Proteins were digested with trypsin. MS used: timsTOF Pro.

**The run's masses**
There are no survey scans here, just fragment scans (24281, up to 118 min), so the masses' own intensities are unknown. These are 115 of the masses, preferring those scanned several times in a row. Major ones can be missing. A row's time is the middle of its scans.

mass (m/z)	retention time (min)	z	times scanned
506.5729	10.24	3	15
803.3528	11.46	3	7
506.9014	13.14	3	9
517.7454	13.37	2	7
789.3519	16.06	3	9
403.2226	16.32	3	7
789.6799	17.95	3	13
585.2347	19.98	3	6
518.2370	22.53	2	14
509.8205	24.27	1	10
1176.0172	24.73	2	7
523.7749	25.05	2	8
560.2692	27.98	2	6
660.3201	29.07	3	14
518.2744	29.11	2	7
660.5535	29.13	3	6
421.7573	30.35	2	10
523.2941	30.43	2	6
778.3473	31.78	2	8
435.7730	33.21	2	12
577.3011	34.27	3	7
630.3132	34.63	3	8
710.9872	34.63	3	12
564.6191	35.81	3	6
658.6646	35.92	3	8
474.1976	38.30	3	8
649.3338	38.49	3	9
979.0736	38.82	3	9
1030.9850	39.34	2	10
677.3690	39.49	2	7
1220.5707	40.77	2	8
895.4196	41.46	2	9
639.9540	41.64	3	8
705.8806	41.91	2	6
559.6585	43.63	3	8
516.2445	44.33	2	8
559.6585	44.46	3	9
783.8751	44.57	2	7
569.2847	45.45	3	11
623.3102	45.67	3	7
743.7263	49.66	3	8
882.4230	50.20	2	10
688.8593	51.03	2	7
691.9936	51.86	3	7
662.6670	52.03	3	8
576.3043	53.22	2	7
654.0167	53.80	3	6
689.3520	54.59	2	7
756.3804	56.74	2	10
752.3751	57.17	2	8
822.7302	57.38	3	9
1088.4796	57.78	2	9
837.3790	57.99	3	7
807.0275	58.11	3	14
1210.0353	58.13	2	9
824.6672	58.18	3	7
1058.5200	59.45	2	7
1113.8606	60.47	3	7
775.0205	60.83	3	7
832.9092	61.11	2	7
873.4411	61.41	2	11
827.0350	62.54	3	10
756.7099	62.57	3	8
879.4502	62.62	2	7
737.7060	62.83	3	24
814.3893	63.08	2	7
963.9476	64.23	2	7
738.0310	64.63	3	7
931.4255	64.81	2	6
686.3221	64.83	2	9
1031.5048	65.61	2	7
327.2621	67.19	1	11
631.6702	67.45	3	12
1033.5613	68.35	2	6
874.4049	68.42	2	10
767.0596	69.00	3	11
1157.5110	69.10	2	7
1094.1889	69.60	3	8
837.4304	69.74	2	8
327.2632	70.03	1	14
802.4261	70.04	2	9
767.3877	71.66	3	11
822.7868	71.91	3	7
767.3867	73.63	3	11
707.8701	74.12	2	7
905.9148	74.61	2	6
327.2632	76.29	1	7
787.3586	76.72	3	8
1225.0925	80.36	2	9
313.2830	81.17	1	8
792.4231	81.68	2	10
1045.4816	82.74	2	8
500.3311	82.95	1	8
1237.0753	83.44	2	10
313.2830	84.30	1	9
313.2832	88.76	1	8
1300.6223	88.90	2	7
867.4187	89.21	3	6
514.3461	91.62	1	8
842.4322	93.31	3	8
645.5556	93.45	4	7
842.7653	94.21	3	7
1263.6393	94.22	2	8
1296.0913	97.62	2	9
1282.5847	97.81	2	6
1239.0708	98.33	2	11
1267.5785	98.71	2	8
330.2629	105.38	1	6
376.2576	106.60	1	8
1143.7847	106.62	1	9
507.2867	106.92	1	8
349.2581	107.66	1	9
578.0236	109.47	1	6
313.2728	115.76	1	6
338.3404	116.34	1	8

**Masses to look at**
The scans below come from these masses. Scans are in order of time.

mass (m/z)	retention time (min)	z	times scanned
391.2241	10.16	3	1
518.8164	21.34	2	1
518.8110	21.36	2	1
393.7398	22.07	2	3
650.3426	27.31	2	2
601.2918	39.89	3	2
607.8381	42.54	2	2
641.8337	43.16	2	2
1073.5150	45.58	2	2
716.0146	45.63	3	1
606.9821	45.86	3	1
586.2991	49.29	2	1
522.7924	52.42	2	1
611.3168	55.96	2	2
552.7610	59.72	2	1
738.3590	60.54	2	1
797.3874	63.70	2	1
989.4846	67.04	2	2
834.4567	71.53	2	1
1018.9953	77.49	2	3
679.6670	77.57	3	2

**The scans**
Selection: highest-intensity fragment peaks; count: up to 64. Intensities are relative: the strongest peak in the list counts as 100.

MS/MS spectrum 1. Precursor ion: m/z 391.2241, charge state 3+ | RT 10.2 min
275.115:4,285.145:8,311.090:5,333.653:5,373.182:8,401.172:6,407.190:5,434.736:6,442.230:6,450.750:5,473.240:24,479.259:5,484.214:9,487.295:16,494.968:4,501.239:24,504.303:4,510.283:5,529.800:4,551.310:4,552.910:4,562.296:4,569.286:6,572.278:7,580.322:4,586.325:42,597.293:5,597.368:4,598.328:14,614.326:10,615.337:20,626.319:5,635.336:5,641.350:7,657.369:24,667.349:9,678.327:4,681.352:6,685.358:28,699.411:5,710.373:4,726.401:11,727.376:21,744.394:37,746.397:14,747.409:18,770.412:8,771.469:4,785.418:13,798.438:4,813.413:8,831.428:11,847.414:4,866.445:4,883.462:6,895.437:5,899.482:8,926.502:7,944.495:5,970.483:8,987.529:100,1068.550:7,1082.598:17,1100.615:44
Top candidate: ALSREQIAQR
Assignment confidence: favoured
Marked peaks: 987.53 is y8, 1100.62 is y9, 586.33 is parent^2, 744.39 is y6, 685.36 is b6, 501.24 is internal-SREQ, 727.38 is y6-17, 1082.60 is y9-18, 487.30 is y4, 598.33 is y5-17, 667.35 is b6-18, 373.18 is internal-SRE, 883.46 is y7-17, 450.75 is y7^2, 798.44 is b7

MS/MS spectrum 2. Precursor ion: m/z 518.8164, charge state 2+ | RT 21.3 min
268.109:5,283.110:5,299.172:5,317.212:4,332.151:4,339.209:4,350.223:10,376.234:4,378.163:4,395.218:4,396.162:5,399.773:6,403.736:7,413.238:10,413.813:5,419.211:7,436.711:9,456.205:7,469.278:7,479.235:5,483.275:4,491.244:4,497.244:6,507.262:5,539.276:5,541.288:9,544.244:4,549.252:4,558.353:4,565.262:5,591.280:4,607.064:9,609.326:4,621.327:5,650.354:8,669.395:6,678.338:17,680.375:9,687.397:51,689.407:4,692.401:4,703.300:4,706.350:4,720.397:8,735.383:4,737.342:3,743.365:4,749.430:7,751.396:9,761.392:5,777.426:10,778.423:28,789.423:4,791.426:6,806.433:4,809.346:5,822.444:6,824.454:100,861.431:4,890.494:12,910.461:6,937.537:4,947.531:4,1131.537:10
Top candidate: VIHEQLGIK
Assignment confidence: probable
Marked peaks: 824.45 is y7, 687.40 is y6, 890.49 is b8, 350.22 is b3, 777.43 is b7, 720.40 is b6, 403.74 is y7-18^2, 469.28 is y8^2, 669.40 is y6-18, 806.43 is y7-18, 937.54 is y8, 558.35 is y5, 692.40 is a6, 317.21 is y3

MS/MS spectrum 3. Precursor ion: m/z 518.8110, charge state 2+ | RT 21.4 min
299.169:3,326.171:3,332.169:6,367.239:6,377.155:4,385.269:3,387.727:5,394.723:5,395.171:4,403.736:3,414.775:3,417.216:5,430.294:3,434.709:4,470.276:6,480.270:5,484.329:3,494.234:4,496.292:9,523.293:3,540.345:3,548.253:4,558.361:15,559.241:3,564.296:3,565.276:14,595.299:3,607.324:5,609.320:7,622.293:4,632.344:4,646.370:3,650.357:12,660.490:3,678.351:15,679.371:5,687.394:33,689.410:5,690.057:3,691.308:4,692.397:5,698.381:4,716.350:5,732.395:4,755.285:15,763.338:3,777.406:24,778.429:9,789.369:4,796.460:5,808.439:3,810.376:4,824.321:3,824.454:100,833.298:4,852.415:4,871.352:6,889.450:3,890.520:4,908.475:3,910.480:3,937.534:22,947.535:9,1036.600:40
The same precursor as scan 2 and at about the same time. Recurring here: that scan's y5, y6, y7 and y8.
Top candidate: VIHEQLGIK
Assignment confidence: secure
Marked peaks: 824.45 is y7, 1036.60 is parent, 687.39 is y6, 777.41 is b7, 937.53 is y8, 558.36 is y5, 607.32 is b5, 890.52 is b8, 403.74 is y7-18^2, 430.29 is y4, 299.17 is internal-QLG

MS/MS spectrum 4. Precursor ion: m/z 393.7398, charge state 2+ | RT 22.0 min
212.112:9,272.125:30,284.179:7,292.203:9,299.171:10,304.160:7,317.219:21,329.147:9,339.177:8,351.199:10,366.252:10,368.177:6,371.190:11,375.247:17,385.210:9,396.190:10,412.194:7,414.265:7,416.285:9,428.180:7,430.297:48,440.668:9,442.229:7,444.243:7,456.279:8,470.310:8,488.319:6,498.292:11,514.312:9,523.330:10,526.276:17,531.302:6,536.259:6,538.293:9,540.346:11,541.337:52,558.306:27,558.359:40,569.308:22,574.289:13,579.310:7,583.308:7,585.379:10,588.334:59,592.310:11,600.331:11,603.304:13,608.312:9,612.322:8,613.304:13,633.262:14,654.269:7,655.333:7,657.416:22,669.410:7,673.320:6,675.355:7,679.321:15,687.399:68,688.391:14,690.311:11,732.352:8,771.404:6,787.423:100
Top candidate: VVGDVIGK
Assignment confidence: favoured
Marked peaks: 687.40 is y7, 588.33 is y6, 317.22 is y3, 371.19 is b4, 416.29 is y4

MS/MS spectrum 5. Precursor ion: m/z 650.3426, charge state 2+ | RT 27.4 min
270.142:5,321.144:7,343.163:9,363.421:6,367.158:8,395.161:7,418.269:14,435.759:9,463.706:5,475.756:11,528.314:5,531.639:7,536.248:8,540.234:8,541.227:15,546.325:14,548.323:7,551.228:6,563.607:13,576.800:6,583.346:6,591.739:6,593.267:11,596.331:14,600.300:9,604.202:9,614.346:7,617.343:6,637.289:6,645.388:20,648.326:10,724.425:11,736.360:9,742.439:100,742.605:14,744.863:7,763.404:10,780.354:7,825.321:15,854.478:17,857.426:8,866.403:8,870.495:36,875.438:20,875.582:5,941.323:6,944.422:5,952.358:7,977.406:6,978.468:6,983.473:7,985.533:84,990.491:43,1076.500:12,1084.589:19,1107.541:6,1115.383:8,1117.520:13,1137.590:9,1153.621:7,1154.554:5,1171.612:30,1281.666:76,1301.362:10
Top candidate: QSVDQPVQTGLK
Assignment confidence: secure
Marked peaks: 742.44 is y7, 985.53 is y9, 870.50 is y8, 1171.61 is y11, 645.39 is y6, 1084.59 is y10, 541.23 is b5-17, 418.27 is y4, 546.33 is y5, 724.43 is y7-18, 435.76 is y8^2, 736.36 is b7-18, 540.23 is b5-18, 983.47 is b9, 1153.62 is y11-18, 637.29 is b6-18, 528.31 is y5-18

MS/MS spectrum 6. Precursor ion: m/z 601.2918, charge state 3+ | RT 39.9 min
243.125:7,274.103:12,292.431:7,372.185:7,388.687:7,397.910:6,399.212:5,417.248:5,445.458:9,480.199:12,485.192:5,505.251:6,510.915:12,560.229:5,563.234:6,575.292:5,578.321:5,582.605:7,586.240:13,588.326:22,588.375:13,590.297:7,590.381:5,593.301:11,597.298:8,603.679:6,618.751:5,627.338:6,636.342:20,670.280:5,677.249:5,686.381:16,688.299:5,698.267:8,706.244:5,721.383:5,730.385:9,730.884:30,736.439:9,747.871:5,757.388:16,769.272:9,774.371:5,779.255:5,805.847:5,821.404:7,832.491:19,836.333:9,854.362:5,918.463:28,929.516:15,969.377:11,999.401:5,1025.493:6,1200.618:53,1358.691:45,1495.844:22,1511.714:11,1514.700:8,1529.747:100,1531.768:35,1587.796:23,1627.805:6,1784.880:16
Top candidate: DGVC(cam)QSHGQPFGSVVVK picked at isotope +1
Assignment confidence: outside chance
Marked peaks: 1529.75 is y14, 832.49 is y8, 588.38 is y6, 1511.71 is y14-18, 969.38 is b9, 670.28 is b13-18^2, 485.19 is b9^2

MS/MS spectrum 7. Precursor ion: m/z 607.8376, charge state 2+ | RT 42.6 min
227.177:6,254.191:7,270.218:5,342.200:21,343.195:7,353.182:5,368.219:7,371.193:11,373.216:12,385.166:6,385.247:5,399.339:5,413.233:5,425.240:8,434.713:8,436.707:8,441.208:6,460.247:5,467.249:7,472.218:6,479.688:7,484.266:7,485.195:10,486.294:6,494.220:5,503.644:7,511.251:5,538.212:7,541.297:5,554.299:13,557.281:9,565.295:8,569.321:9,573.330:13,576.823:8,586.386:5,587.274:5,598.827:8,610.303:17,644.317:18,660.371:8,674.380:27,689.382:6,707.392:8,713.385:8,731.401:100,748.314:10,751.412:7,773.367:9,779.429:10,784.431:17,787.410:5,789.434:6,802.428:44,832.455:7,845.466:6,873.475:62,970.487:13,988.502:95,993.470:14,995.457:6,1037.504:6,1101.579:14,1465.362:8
Top candidate: LLDAAGTSIPTR
Assignment confidence: secure
Marked peaks: 731.40 is y7, 988.50 is y10, 873.48 is y9, 802.43 is y8, 674.38 is y6, 342.20 is b3, 784.43 is y8-18, 1101.58 is y11, 573.33 is y5, 970.49 is y10-18, 373.22 is y3, 371.19 is internal-LDAA, 713.39 is y7-18, 598.83 is parent-18^2, 484.27 is b5, 486.29 is y4, 227.18 is b2, 541.30 is b6, 413.23 is b4

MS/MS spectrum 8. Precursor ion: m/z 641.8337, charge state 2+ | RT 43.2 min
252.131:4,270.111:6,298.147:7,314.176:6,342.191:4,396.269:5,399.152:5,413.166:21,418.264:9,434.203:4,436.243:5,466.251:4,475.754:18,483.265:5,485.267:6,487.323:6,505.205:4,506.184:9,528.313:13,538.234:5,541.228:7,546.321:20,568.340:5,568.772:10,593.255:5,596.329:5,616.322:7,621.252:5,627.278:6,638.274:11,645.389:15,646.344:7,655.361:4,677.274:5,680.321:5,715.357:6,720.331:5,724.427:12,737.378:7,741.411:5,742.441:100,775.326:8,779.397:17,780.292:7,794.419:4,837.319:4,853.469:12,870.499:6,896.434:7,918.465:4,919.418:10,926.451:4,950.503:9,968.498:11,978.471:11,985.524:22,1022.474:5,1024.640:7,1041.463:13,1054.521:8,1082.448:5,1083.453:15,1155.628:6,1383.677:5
Against scan 5, this peptide measures about 17.02 Da lighter. Recurring here: that scan's y4, y5, y6, y7, y8 and y9.
Top candidate: (pyro)-QSVDQPVQTGLK
Assignment confidence: secure
Marked peaks: 742.44 is y7, 985.52 is y9, 413.17 is b4, 546.32 is y5, 645.39 is y6, 528.31 is y5-18, 724.43 is y7-18, 853.47 is y8-17, 968.50 is y9-17, 638.27 is b6, 418.26 is y4, 870.50 is y8, 621.25 is b6-17

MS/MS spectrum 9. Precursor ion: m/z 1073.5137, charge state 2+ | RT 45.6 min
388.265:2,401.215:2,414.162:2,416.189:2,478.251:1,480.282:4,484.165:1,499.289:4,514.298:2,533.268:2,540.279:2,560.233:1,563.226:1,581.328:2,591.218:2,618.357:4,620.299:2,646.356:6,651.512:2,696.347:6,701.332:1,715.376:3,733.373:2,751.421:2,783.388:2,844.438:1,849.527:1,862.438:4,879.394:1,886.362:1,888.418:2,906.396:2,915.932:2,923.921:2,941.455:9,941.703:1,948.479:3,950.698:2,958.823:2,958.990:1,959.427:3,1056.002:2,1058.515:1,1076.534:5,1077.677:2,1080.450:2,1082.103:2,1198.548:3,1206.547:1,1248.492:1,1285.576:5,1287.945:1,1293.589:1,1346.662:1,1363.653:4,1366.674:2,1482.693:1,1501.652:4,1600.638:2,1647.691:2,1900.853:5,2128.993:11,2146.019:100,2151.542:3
Top candidate: LVSAQFSQSQESASDTYAVK
Assignment confidence: secure
Marked peaks: 2146.02 is parent, 941.46 is y9, 646.36 is b6, 696.35 is y6, 1900.85 is b18, 1076.53 is b10, 1285.58 is y12, 618.36 is a6, 499.29 is b5, 480.28 is y4, 1363.65 is b13, 1198.55 is y11, 715.38 is b7-18, 948.48 is b9, 923.92 is y17^2, 783.39 is y7, 581.33 is y5, 888.42 is y16^2, 879.39 is y16-18^2, 1058.52 is b10-18

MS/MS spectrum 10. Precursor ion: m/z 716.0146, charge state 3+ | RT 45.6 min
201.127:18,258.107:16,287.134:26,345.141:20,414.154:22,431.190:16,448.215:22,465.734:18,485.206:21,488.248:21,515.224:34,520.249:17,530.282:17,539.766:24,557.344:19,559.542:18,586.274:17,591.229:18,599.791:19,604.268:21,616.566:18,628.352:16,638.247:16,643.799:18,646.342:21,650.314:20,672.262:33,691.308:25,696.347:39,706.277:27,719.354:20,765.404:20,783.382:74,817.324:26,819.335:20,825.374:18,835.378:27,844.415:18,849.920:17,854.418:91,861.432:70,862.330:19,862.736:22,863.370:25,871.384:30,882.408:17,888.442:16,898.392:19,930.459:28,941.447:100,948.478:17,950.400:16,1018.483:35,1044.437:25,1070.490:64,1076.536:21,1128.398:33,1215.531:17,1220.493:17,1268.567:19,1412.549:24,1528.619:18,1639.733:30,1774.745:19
Same neutral mass as scan 9, in a different charge state and at about the same time. The peaks in common include that scan's b6, b9, b10, y6, y7 and y9.
Top candidate: LVSAQFSQSQESASDTYAVK
Assignment confidence: probable
Marked peaks: 941.45 is y9, 854.42 is y8, 783.38 is y7, 861.43 is b8, 1070.49 is y10, 696.35 is y6, 930.46 is b9-18, 287.13 is internal-SAQ, 1076.54 is b10, 646.34 is b6, 599.79 is y11^2, 1268.57 is y12-17, 844.42 is b8-17, 948.48 is b9, 628.35 is b6-18

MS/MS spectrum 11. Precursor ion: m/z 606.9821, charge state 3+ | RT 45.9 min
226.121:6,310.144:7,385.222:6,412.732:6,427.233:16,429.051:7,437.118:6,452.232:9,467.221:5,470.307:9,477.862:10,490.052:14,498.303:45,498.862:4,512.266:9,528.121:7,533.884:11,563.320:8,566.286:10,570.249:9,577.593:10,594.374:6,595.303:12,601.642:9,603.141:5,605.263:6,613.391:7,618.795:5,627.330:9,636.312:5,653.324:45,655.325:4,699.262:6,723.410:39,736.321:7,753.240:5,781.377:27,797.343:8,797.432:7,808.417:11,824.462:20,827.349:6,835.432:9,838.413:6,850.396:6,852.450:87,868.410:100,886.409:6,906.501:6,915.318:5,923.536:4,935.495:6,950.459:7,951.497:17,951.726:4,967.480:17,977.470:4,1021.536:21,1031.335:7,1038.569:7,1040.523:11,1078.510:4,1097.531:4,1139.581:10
Top candidate: RVELPQEVSQSVYER
Assignment confidence: secure
Marked peaks: 868.41 is y7, 852.45 is b7, 653.32 is y5, 498.30 is b4, 723.41 is b6, 781.38 is y6, 1021.54 is b9-17, 824.46 is a7, 967.48 is y8, 566.29 is y4, 627.33 is b11^2, 470.31 is a4, 835.43 is b7-17, 950.46 is y8-17, 1038.57 is b9, 850.40 is y7-18, 385.22 is b3, 467.22 is y3, 1078.51 is y9-18

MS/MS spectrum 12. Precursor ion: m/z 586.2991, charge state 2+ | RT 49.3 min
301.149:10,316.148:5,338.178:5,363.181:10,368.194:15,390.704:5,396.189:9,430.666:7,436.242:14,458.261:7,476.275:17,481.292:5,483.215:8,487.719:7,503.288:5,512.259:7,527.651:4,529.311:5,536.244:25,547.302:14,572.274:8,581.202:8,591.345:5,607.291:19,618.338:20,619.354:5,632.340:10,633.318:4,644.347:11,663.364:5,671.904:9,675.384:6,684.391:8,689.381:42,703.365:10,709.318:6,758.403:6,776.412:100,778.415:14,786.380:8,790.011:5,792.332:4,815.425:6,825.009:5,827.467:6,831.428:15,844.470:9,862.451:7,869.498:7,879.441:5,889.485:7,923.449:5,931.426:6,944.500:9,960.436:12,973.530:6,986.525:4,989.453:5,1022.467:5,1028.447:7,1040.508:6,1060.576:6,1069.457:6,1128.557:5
Top candidate: (pyro)-QGGGLSAAALTDK
Assignment confidence: secure
Marked peaks: 776.41 is y8, 689.38 is y7, 536.24 is b7-18, 618.34 is y6, 607.29 is b8-18, 476.28 is y4, 547.30 is y5, 436.24 is y9-18^2, 363.18 is y3, 301.15 is internal-SAAA, 396.19 is b5, 483.22 is b6, 458.26 is y4-18, 889.49 is y9, 758.40 is y8-18, 1060.58 is y12, 986.53 is y11-17

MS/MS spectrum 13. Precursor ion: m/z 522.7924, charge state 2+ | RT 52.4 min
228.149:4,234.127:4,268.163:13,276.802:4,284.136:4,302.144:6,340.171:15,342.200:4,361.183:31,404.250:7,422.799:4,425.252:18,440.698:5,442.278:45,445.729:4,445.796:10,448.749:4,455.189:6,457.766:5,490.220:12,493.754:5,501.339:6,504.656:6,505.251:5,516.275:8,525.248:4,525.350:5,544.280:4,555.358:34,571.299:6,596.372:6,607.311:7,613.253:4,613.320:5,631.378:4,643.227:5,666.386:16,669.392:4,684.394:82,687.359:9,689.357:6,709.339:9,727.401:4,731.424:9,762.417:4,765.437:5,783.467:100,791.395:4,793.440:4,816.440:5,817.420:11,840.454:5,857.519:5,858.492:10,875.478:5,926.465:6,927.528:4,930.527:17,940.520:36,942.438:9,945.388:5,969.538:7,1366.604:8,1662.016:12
Top candidate: NFVEIPVAR
Assignment confidence: secure
Marked peaks: 783.47 is y7, 684.39 is y6, 442.28 is y4, 555.36 is y5, 361.18 is b3, 425.25 is y4-17, 930.53 is y8, 666.39 is y6-18, 268.16 is internal-PVA, 490.22 is b4, 234.13 is a2, 342.20 is internal-VEI

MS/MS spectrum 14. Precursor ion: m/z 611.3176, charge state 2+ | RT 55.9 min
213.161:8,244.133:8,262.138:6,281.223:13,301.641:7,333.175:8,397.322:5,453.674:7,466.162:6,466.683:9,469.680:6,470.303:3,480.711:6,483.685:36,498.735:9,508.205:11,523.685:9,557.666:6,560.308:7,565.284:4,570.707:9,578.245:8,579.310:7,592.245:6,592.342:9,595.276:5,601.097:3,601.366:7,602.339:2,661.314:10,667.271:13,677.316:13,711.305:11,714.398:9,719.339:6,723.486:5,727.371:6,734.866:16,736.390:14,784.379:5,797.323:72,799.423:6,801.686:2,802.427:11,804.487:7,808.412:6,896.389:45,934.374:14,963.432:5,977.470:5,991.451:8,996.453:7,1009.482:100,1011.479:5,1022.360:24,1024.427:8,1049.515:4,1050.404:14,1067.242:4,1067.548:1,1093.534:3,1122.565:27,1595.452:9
Top candidate: VLLVSDDFADK
Assignment confidence: secure
Marked peaks: 1009.48 is y9, 797.32 is y7, 896.39 is y8, 1122.57 is y10, 333.18 is y3, 578.25 is y5-17, 213.16 is b2, 244.13 is y2-18, 262.14 is y2, 595.28 is y5

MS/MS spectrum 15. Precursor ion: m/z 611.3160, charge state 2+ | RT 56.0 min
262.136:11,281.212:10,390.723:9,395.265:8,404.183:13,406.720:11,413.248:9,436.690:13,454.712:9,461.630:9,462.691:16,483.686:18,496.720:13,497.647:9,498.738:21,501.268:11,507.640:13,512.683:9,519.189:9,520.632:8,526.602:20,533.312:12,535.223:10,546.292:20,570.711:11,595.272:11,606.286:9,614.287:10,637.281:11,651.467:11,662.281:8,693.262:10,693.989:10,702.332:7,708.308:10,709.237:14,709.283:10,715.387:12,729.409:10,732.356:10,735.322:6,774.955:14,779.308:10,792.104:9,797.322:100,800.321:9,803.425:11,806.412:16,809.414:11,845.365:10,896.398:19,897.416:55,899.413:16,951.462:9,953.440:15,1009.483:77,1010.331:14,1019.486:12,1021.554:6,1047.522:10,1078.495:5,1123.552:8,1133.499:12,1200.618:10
The same precursor as scan 14 and at about the same time. The peaks in common include that scan's y2, y5, y7, y8 and y9.
Top candidate: VLLVSDDFADK
Assignment confidence: secure
Marked peaks: 797.32 is y7, 1009.48 is y9, 896.40 is y8, 595.27 is y5, 262.14 is y2

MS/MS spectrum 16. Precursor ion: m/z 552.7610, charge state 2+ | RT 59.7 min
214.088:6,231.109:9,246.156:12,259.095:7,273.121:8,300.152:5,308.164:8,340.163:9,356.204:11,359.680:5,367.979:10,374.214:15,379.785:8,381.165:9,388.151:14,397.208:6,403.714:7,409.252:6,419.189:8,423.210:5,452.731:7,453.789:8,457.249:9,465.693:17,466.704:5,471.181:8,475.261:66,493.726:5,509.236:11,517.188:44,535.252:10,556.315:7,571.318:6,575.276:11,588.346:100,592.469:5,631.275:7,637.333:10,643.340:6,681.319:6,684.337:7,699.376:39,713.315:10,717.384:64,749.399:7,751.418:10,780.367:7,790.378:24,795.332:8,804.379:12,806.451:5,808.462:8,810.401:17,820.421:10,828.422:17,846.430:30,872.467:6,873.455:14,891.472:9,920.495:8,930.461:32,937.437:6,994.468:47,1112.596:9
Top candidate: (pyro)-QFEELTQAR
Assignment confidence: secure
Marked peaks: 588.35 is y5, 475.26 is y4, 717.38 is y6, 517.19 is b4, 699.38 is y6-18, 846.43 is y7, 828.42 is y7-18, 374.21 is y3, 388.15 is b3, 246.16 is y2, 356.20 is y3-18, 713.32 is b6-18, 457.25 is y4-18, 571.32 is y5-17

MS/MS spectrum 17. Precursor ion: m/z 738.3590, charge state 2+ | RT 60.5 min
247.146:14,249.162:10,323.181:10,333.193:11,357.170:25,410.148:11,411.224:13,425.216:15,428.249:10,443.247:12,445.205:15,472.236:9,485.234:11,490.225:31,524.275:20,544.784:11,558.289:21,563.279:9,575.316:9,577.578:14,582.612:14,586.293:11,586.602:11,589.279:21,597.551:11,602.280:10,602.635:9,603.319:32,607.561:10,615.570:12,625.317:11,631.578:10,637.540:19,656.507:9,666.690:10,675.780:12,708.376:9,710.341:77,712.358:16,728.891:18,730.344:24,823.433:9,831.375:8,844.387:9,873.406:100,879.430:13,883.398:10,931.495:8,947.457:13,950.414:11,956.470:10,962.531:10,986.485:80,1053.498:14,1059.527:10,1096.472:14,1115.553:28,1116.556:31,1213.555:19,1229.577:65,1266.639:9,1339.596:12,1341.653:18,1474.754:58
Top candidate: FVNELYADVYSR
Assignment confidence: secure
Marked peaks: 873.41 is y7, 986.49 is y8, 710.34 is y6, 1229.58 is y10, 603.32 is b5, 490.23 is b4, 1116.56 is y9 iso1, 1115.55 is y9, 524.28 is y4, 425.22 is y3, 247.15 is b2, 586.29 is b5-17, 485.23 is y8-17^2, 333.19 is a3, 575.32 is a5

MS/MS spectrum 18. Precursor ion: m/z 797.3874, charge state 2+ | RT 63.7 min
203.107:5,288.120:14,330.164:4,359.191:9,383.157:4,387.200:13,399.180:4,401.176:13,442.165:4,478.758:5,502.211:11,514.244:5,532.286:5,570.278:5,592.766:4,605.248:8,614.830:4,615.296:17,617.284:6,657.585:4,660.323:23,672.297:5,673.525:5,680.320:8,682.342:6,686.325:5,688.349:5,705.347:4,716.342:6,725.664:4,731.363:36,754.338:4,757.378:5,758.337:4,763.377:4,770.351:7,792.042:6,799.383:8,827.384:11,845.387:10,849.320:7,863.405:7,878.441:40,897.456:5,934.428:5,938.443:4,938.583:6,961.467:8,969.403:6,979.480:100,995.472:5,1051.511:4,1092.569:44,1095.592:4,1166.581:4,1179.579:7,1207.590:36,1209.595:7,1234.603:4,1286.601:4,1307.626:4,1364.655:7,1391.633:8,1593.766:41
Top candidate: TEGVDITFAEDGIAR
Assignment confidence: secure
Marked peaks: 979.48 is y9, 1092.57 is y10, 1593.77 is parent, 878.44 is y8, 731.36 is y7, 1207.59 is y11, 660.32 is y6, 615.30 is b6, 288.12 is b3, 502.21 is b5, 961.47 is y9-18, 863.41 is b8, 716.34 is b7, 682.34 is y13^2, 688.35 is a7, 330.16 is internal-DIT

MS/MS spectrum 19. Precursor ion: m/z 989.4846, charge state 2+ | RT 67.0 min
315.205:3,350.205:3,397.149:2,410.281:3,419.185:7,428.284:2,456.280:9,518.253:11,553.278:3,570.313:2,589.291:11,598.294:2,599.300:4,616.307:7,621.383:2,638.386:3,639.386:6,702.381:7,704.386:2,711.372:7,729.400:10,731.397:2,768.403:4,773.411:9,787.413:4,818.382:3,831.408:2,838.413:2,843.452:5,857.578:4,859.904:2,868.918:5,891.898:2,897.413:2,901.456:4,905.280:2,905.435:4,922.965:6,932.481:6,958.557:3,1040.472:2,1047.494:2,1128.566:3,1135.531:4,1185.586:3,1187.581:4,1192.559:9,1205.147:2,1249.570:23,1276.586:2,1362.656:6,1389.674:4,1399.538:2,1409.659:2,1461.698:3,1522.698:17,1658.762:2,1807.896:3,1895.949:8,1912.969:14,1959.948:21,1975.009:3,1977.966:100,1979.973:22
Top candidate: GLATLC(cam)IGGGM(ox)GTALAVERD
Assignment confidence: secure
Marked peaks: 1977.97 is parent, 1249.57 is y13, 1522.70 is y15, 589.29 is y5, 518.25 is y4, 729.40 is b7, 1192.56 is y12, 456.28 is b5, 773.41 is y7, 419.19 is y3, 616.31 is b6, 711.37 is b7-18, 702.38 is y6, 922.97 is b19^2, 1362.66 is y14, 843.45 is b9, 868.92 is y17^2, 1135.53 is y11, 1389.67 is b15, 768.40 is b8-18, 1128.57 is y12-64, 1807.90 is y18, 1185.59 is y13-64, 818.38 is y16^2, 598.29 is b6-18, 1276.59 is b14, 859.90 is y17-18^2, 1047.49 is b11, 428.28 is a5

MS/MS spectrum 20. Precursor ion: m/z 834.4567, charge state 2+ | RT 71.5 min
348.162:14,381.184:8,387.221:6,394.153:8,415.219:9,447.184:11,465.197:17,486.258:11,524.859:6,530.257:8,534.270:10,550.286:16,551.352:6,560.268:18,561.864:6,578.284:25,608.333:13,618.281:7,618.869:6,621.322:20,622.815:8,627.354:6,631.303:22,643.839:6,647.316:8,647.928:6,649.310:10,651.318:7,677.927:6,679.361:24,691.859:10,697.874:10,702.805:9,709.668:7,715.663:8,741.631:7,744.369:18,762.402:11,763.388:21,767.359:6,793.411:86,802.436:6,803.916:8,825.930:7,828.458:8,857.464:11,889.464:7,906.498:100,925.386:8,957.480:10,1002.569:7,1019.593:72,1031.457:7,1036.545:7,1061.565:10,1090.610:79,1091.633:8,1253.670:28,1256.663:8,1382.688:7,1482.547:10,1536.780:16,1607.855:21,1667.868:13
Top candidate: LATEYAILNANYLAK
Assignment confidence: secure
Marked peaks: 906.50 is y8, 793.41 is y7, 1090.61 is y10, 1019.59 is y9, 1253.67 is y11, 578.28 is b5, 679.36 is y6, 631.30 is b6-18, 621.32 is a6, 560.27 is b5-18, 465.20 is internal-ATEY, 550.29 is a5, 1536.78 is y14-18, 608.33 is y5, 762.40 is b7, 857.46 is b8-18, 691.86 is y12^2, 649.31 is b6, 415.22 is b4, 825.93 is parent-17^2, 889.46 is y8-17, 1002.57 is y9-17, 627.35 is y11^2, 387.22 is a4

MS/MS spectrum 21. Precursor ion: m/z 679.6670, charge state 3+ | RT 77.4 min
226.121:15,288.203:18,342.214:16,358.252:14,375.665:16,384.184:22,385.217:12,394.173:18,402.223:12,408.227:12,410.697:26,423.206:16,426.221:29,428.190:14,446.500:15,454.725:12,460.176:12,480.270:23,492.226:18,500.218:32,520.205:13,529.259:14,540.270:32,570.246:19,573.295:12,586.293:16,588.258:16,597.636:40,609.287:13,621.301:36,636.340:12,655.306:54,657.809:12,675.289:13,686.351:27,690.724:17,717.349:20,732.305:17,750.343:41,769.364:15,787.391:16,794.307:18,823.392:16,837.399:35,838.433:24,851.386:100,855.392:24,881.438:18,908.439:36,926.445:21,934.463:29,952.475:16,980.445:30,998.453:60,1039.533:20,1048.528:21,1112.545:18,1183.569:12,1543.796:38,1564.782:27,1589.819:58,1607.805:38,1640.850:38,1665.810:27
Top candidate: EVNSPQLSALFTEM(ox)ADIR
Assignment confidence: probable
Marked peaks: 851.39 is y7, 998.45 is y8, 1589.82 is y14-18, 655.31 is b6, 750.34 is y6, 1607.81 is y14, 621.30 is y5, 908.44 is b9-18, 837.40 is b8-18, 980.45 is y8-18, 934.46 is y8-64, 926.45 is b9, 1039.53 is b10, 288.20 is y2, 787.39 is y7-64, 385.22 is y3-18

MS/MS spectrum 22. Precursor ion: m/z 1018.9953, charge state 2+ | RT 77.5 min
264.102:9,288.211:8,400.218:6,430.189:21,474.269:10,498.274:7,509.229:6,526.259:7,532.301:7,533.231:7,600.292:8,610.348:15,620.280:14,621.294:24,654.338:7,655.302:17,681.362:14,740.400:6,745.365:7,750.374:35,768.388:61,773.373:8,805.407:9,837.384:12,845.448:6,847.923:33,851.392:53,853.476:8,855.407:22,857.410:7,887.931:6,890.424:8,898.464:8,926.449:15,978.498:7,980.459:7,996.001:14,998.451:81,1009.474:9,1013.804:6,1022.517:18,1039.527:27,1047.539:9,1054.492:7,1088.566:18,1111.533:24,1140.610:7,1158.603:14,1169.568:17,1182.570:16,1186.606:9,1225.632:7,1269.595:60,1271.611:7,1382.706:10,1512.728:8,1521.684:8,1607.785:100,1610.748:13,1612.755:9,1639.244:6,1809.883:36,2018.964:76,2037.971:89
Same neutral mass as scan 21, in a different charge state and at about the same time. Shared peaks include scan 21's b6, b9, b10, y5, y7, y8 and y14.
Top candidate: EVNSPQLSALFTEM(ox)ADIR
Assignment confidence: secure
Marked peaks: 1607.79 is y14, 998.45 is y8, 768.39 is b7, 1269.60 is y11, 851.39 is y7, 750.37 is b7-18, 847.92 is y15^2, 1039.53 is b10, 1111.53 is y9, 621.29 is y5, 855.41 is b8, 430.19 is b4, 1022.52 is b10-17, 655.30 is b6, 1169.57 is b11-17, 1182.57 is y10, 926.45 is b9, 610.35 is internal-PQLSAL, 1158.60 is a11, 1382.71 is y12, 474.27 is y4, 1186.61 is b11, 1047.54 is y9-64, 980.46 is y8-18, 400.22 is internal-QLSA, 509.23 is b5-18

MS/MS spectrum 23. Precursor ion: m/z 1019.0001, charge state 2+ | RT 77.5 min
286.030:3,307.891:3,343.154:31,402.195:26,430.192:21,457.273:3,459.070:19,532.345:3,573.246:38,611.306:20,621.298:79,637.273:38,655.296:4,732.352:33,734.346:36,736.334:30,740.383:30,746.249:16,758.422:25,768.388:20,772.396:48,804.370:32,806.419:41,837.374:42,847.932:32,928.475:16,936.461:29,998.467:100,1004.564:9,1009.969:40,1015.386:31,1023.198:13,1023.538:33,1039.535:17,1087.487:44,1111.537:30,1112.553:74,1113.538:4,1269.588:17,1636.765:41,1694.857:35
The same neutral mass as scan 21, in a different charge state and at about the same time. Recurring here: scan 21's b6, b10, y5 and y8.
Top candidate: EVNSPQLSALFTEM(ox)ADIR
Assignment confidence: probable
Marked peaks: 998.47 is y8, 621.30 is y5, 1694.86 is y15, 847.93 is y15^2, 1111.54 is y9, 402.20 is a4, 430.19 is b4, 768.39 is b7, 1039.54 is b10, 655.30 is b6

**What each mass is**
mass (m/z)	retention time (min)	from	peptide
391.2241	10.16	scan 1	ALSREQIAQR (uncertain)
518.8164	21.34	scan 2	VIHEQLGIK
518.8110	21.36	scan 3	VIHEQLGIK
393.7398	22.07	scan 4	VVGDVIGK (uncertain)
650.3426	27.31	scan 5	QSVDQPVQTGLK
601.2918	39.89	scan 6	DGVC(cam)QSHGQPFGSVVVK picked at isotope +1 (only a guess)
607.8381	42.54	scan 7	LLDAAGTSIPTR
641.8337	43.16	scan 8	(pyro)-QSVDQPVQTGLK
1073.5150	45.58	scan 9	LVSAQFSQSQESASDTYAVK
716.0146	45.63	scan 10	LVSAQFSQSQESASDTYAVK
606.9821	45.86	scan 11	RVELPQEVSQSVYER
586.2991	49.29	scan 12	(pyro)-QGGGLSAAALTDK
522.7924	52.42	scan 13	NFVEIPVAR
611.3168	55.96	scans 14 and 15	VLLVSDDFADK
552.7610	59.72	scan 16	(pyro)-QFEELTQAR
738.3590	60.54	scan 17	FVNELYADVYSR
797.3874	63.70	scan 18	TEGVDITFAEDGIAR
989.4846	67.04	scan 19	GLATLC(cam)IGGGM(ox)GTALAVERD
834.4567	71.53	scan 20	LATEYAILNANYLAK
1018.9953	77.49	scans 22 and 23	EVNSPQLSALFTEM(ox)ADIR
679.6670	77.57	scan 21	EVNSPQLSALFTEM(ox)ADIR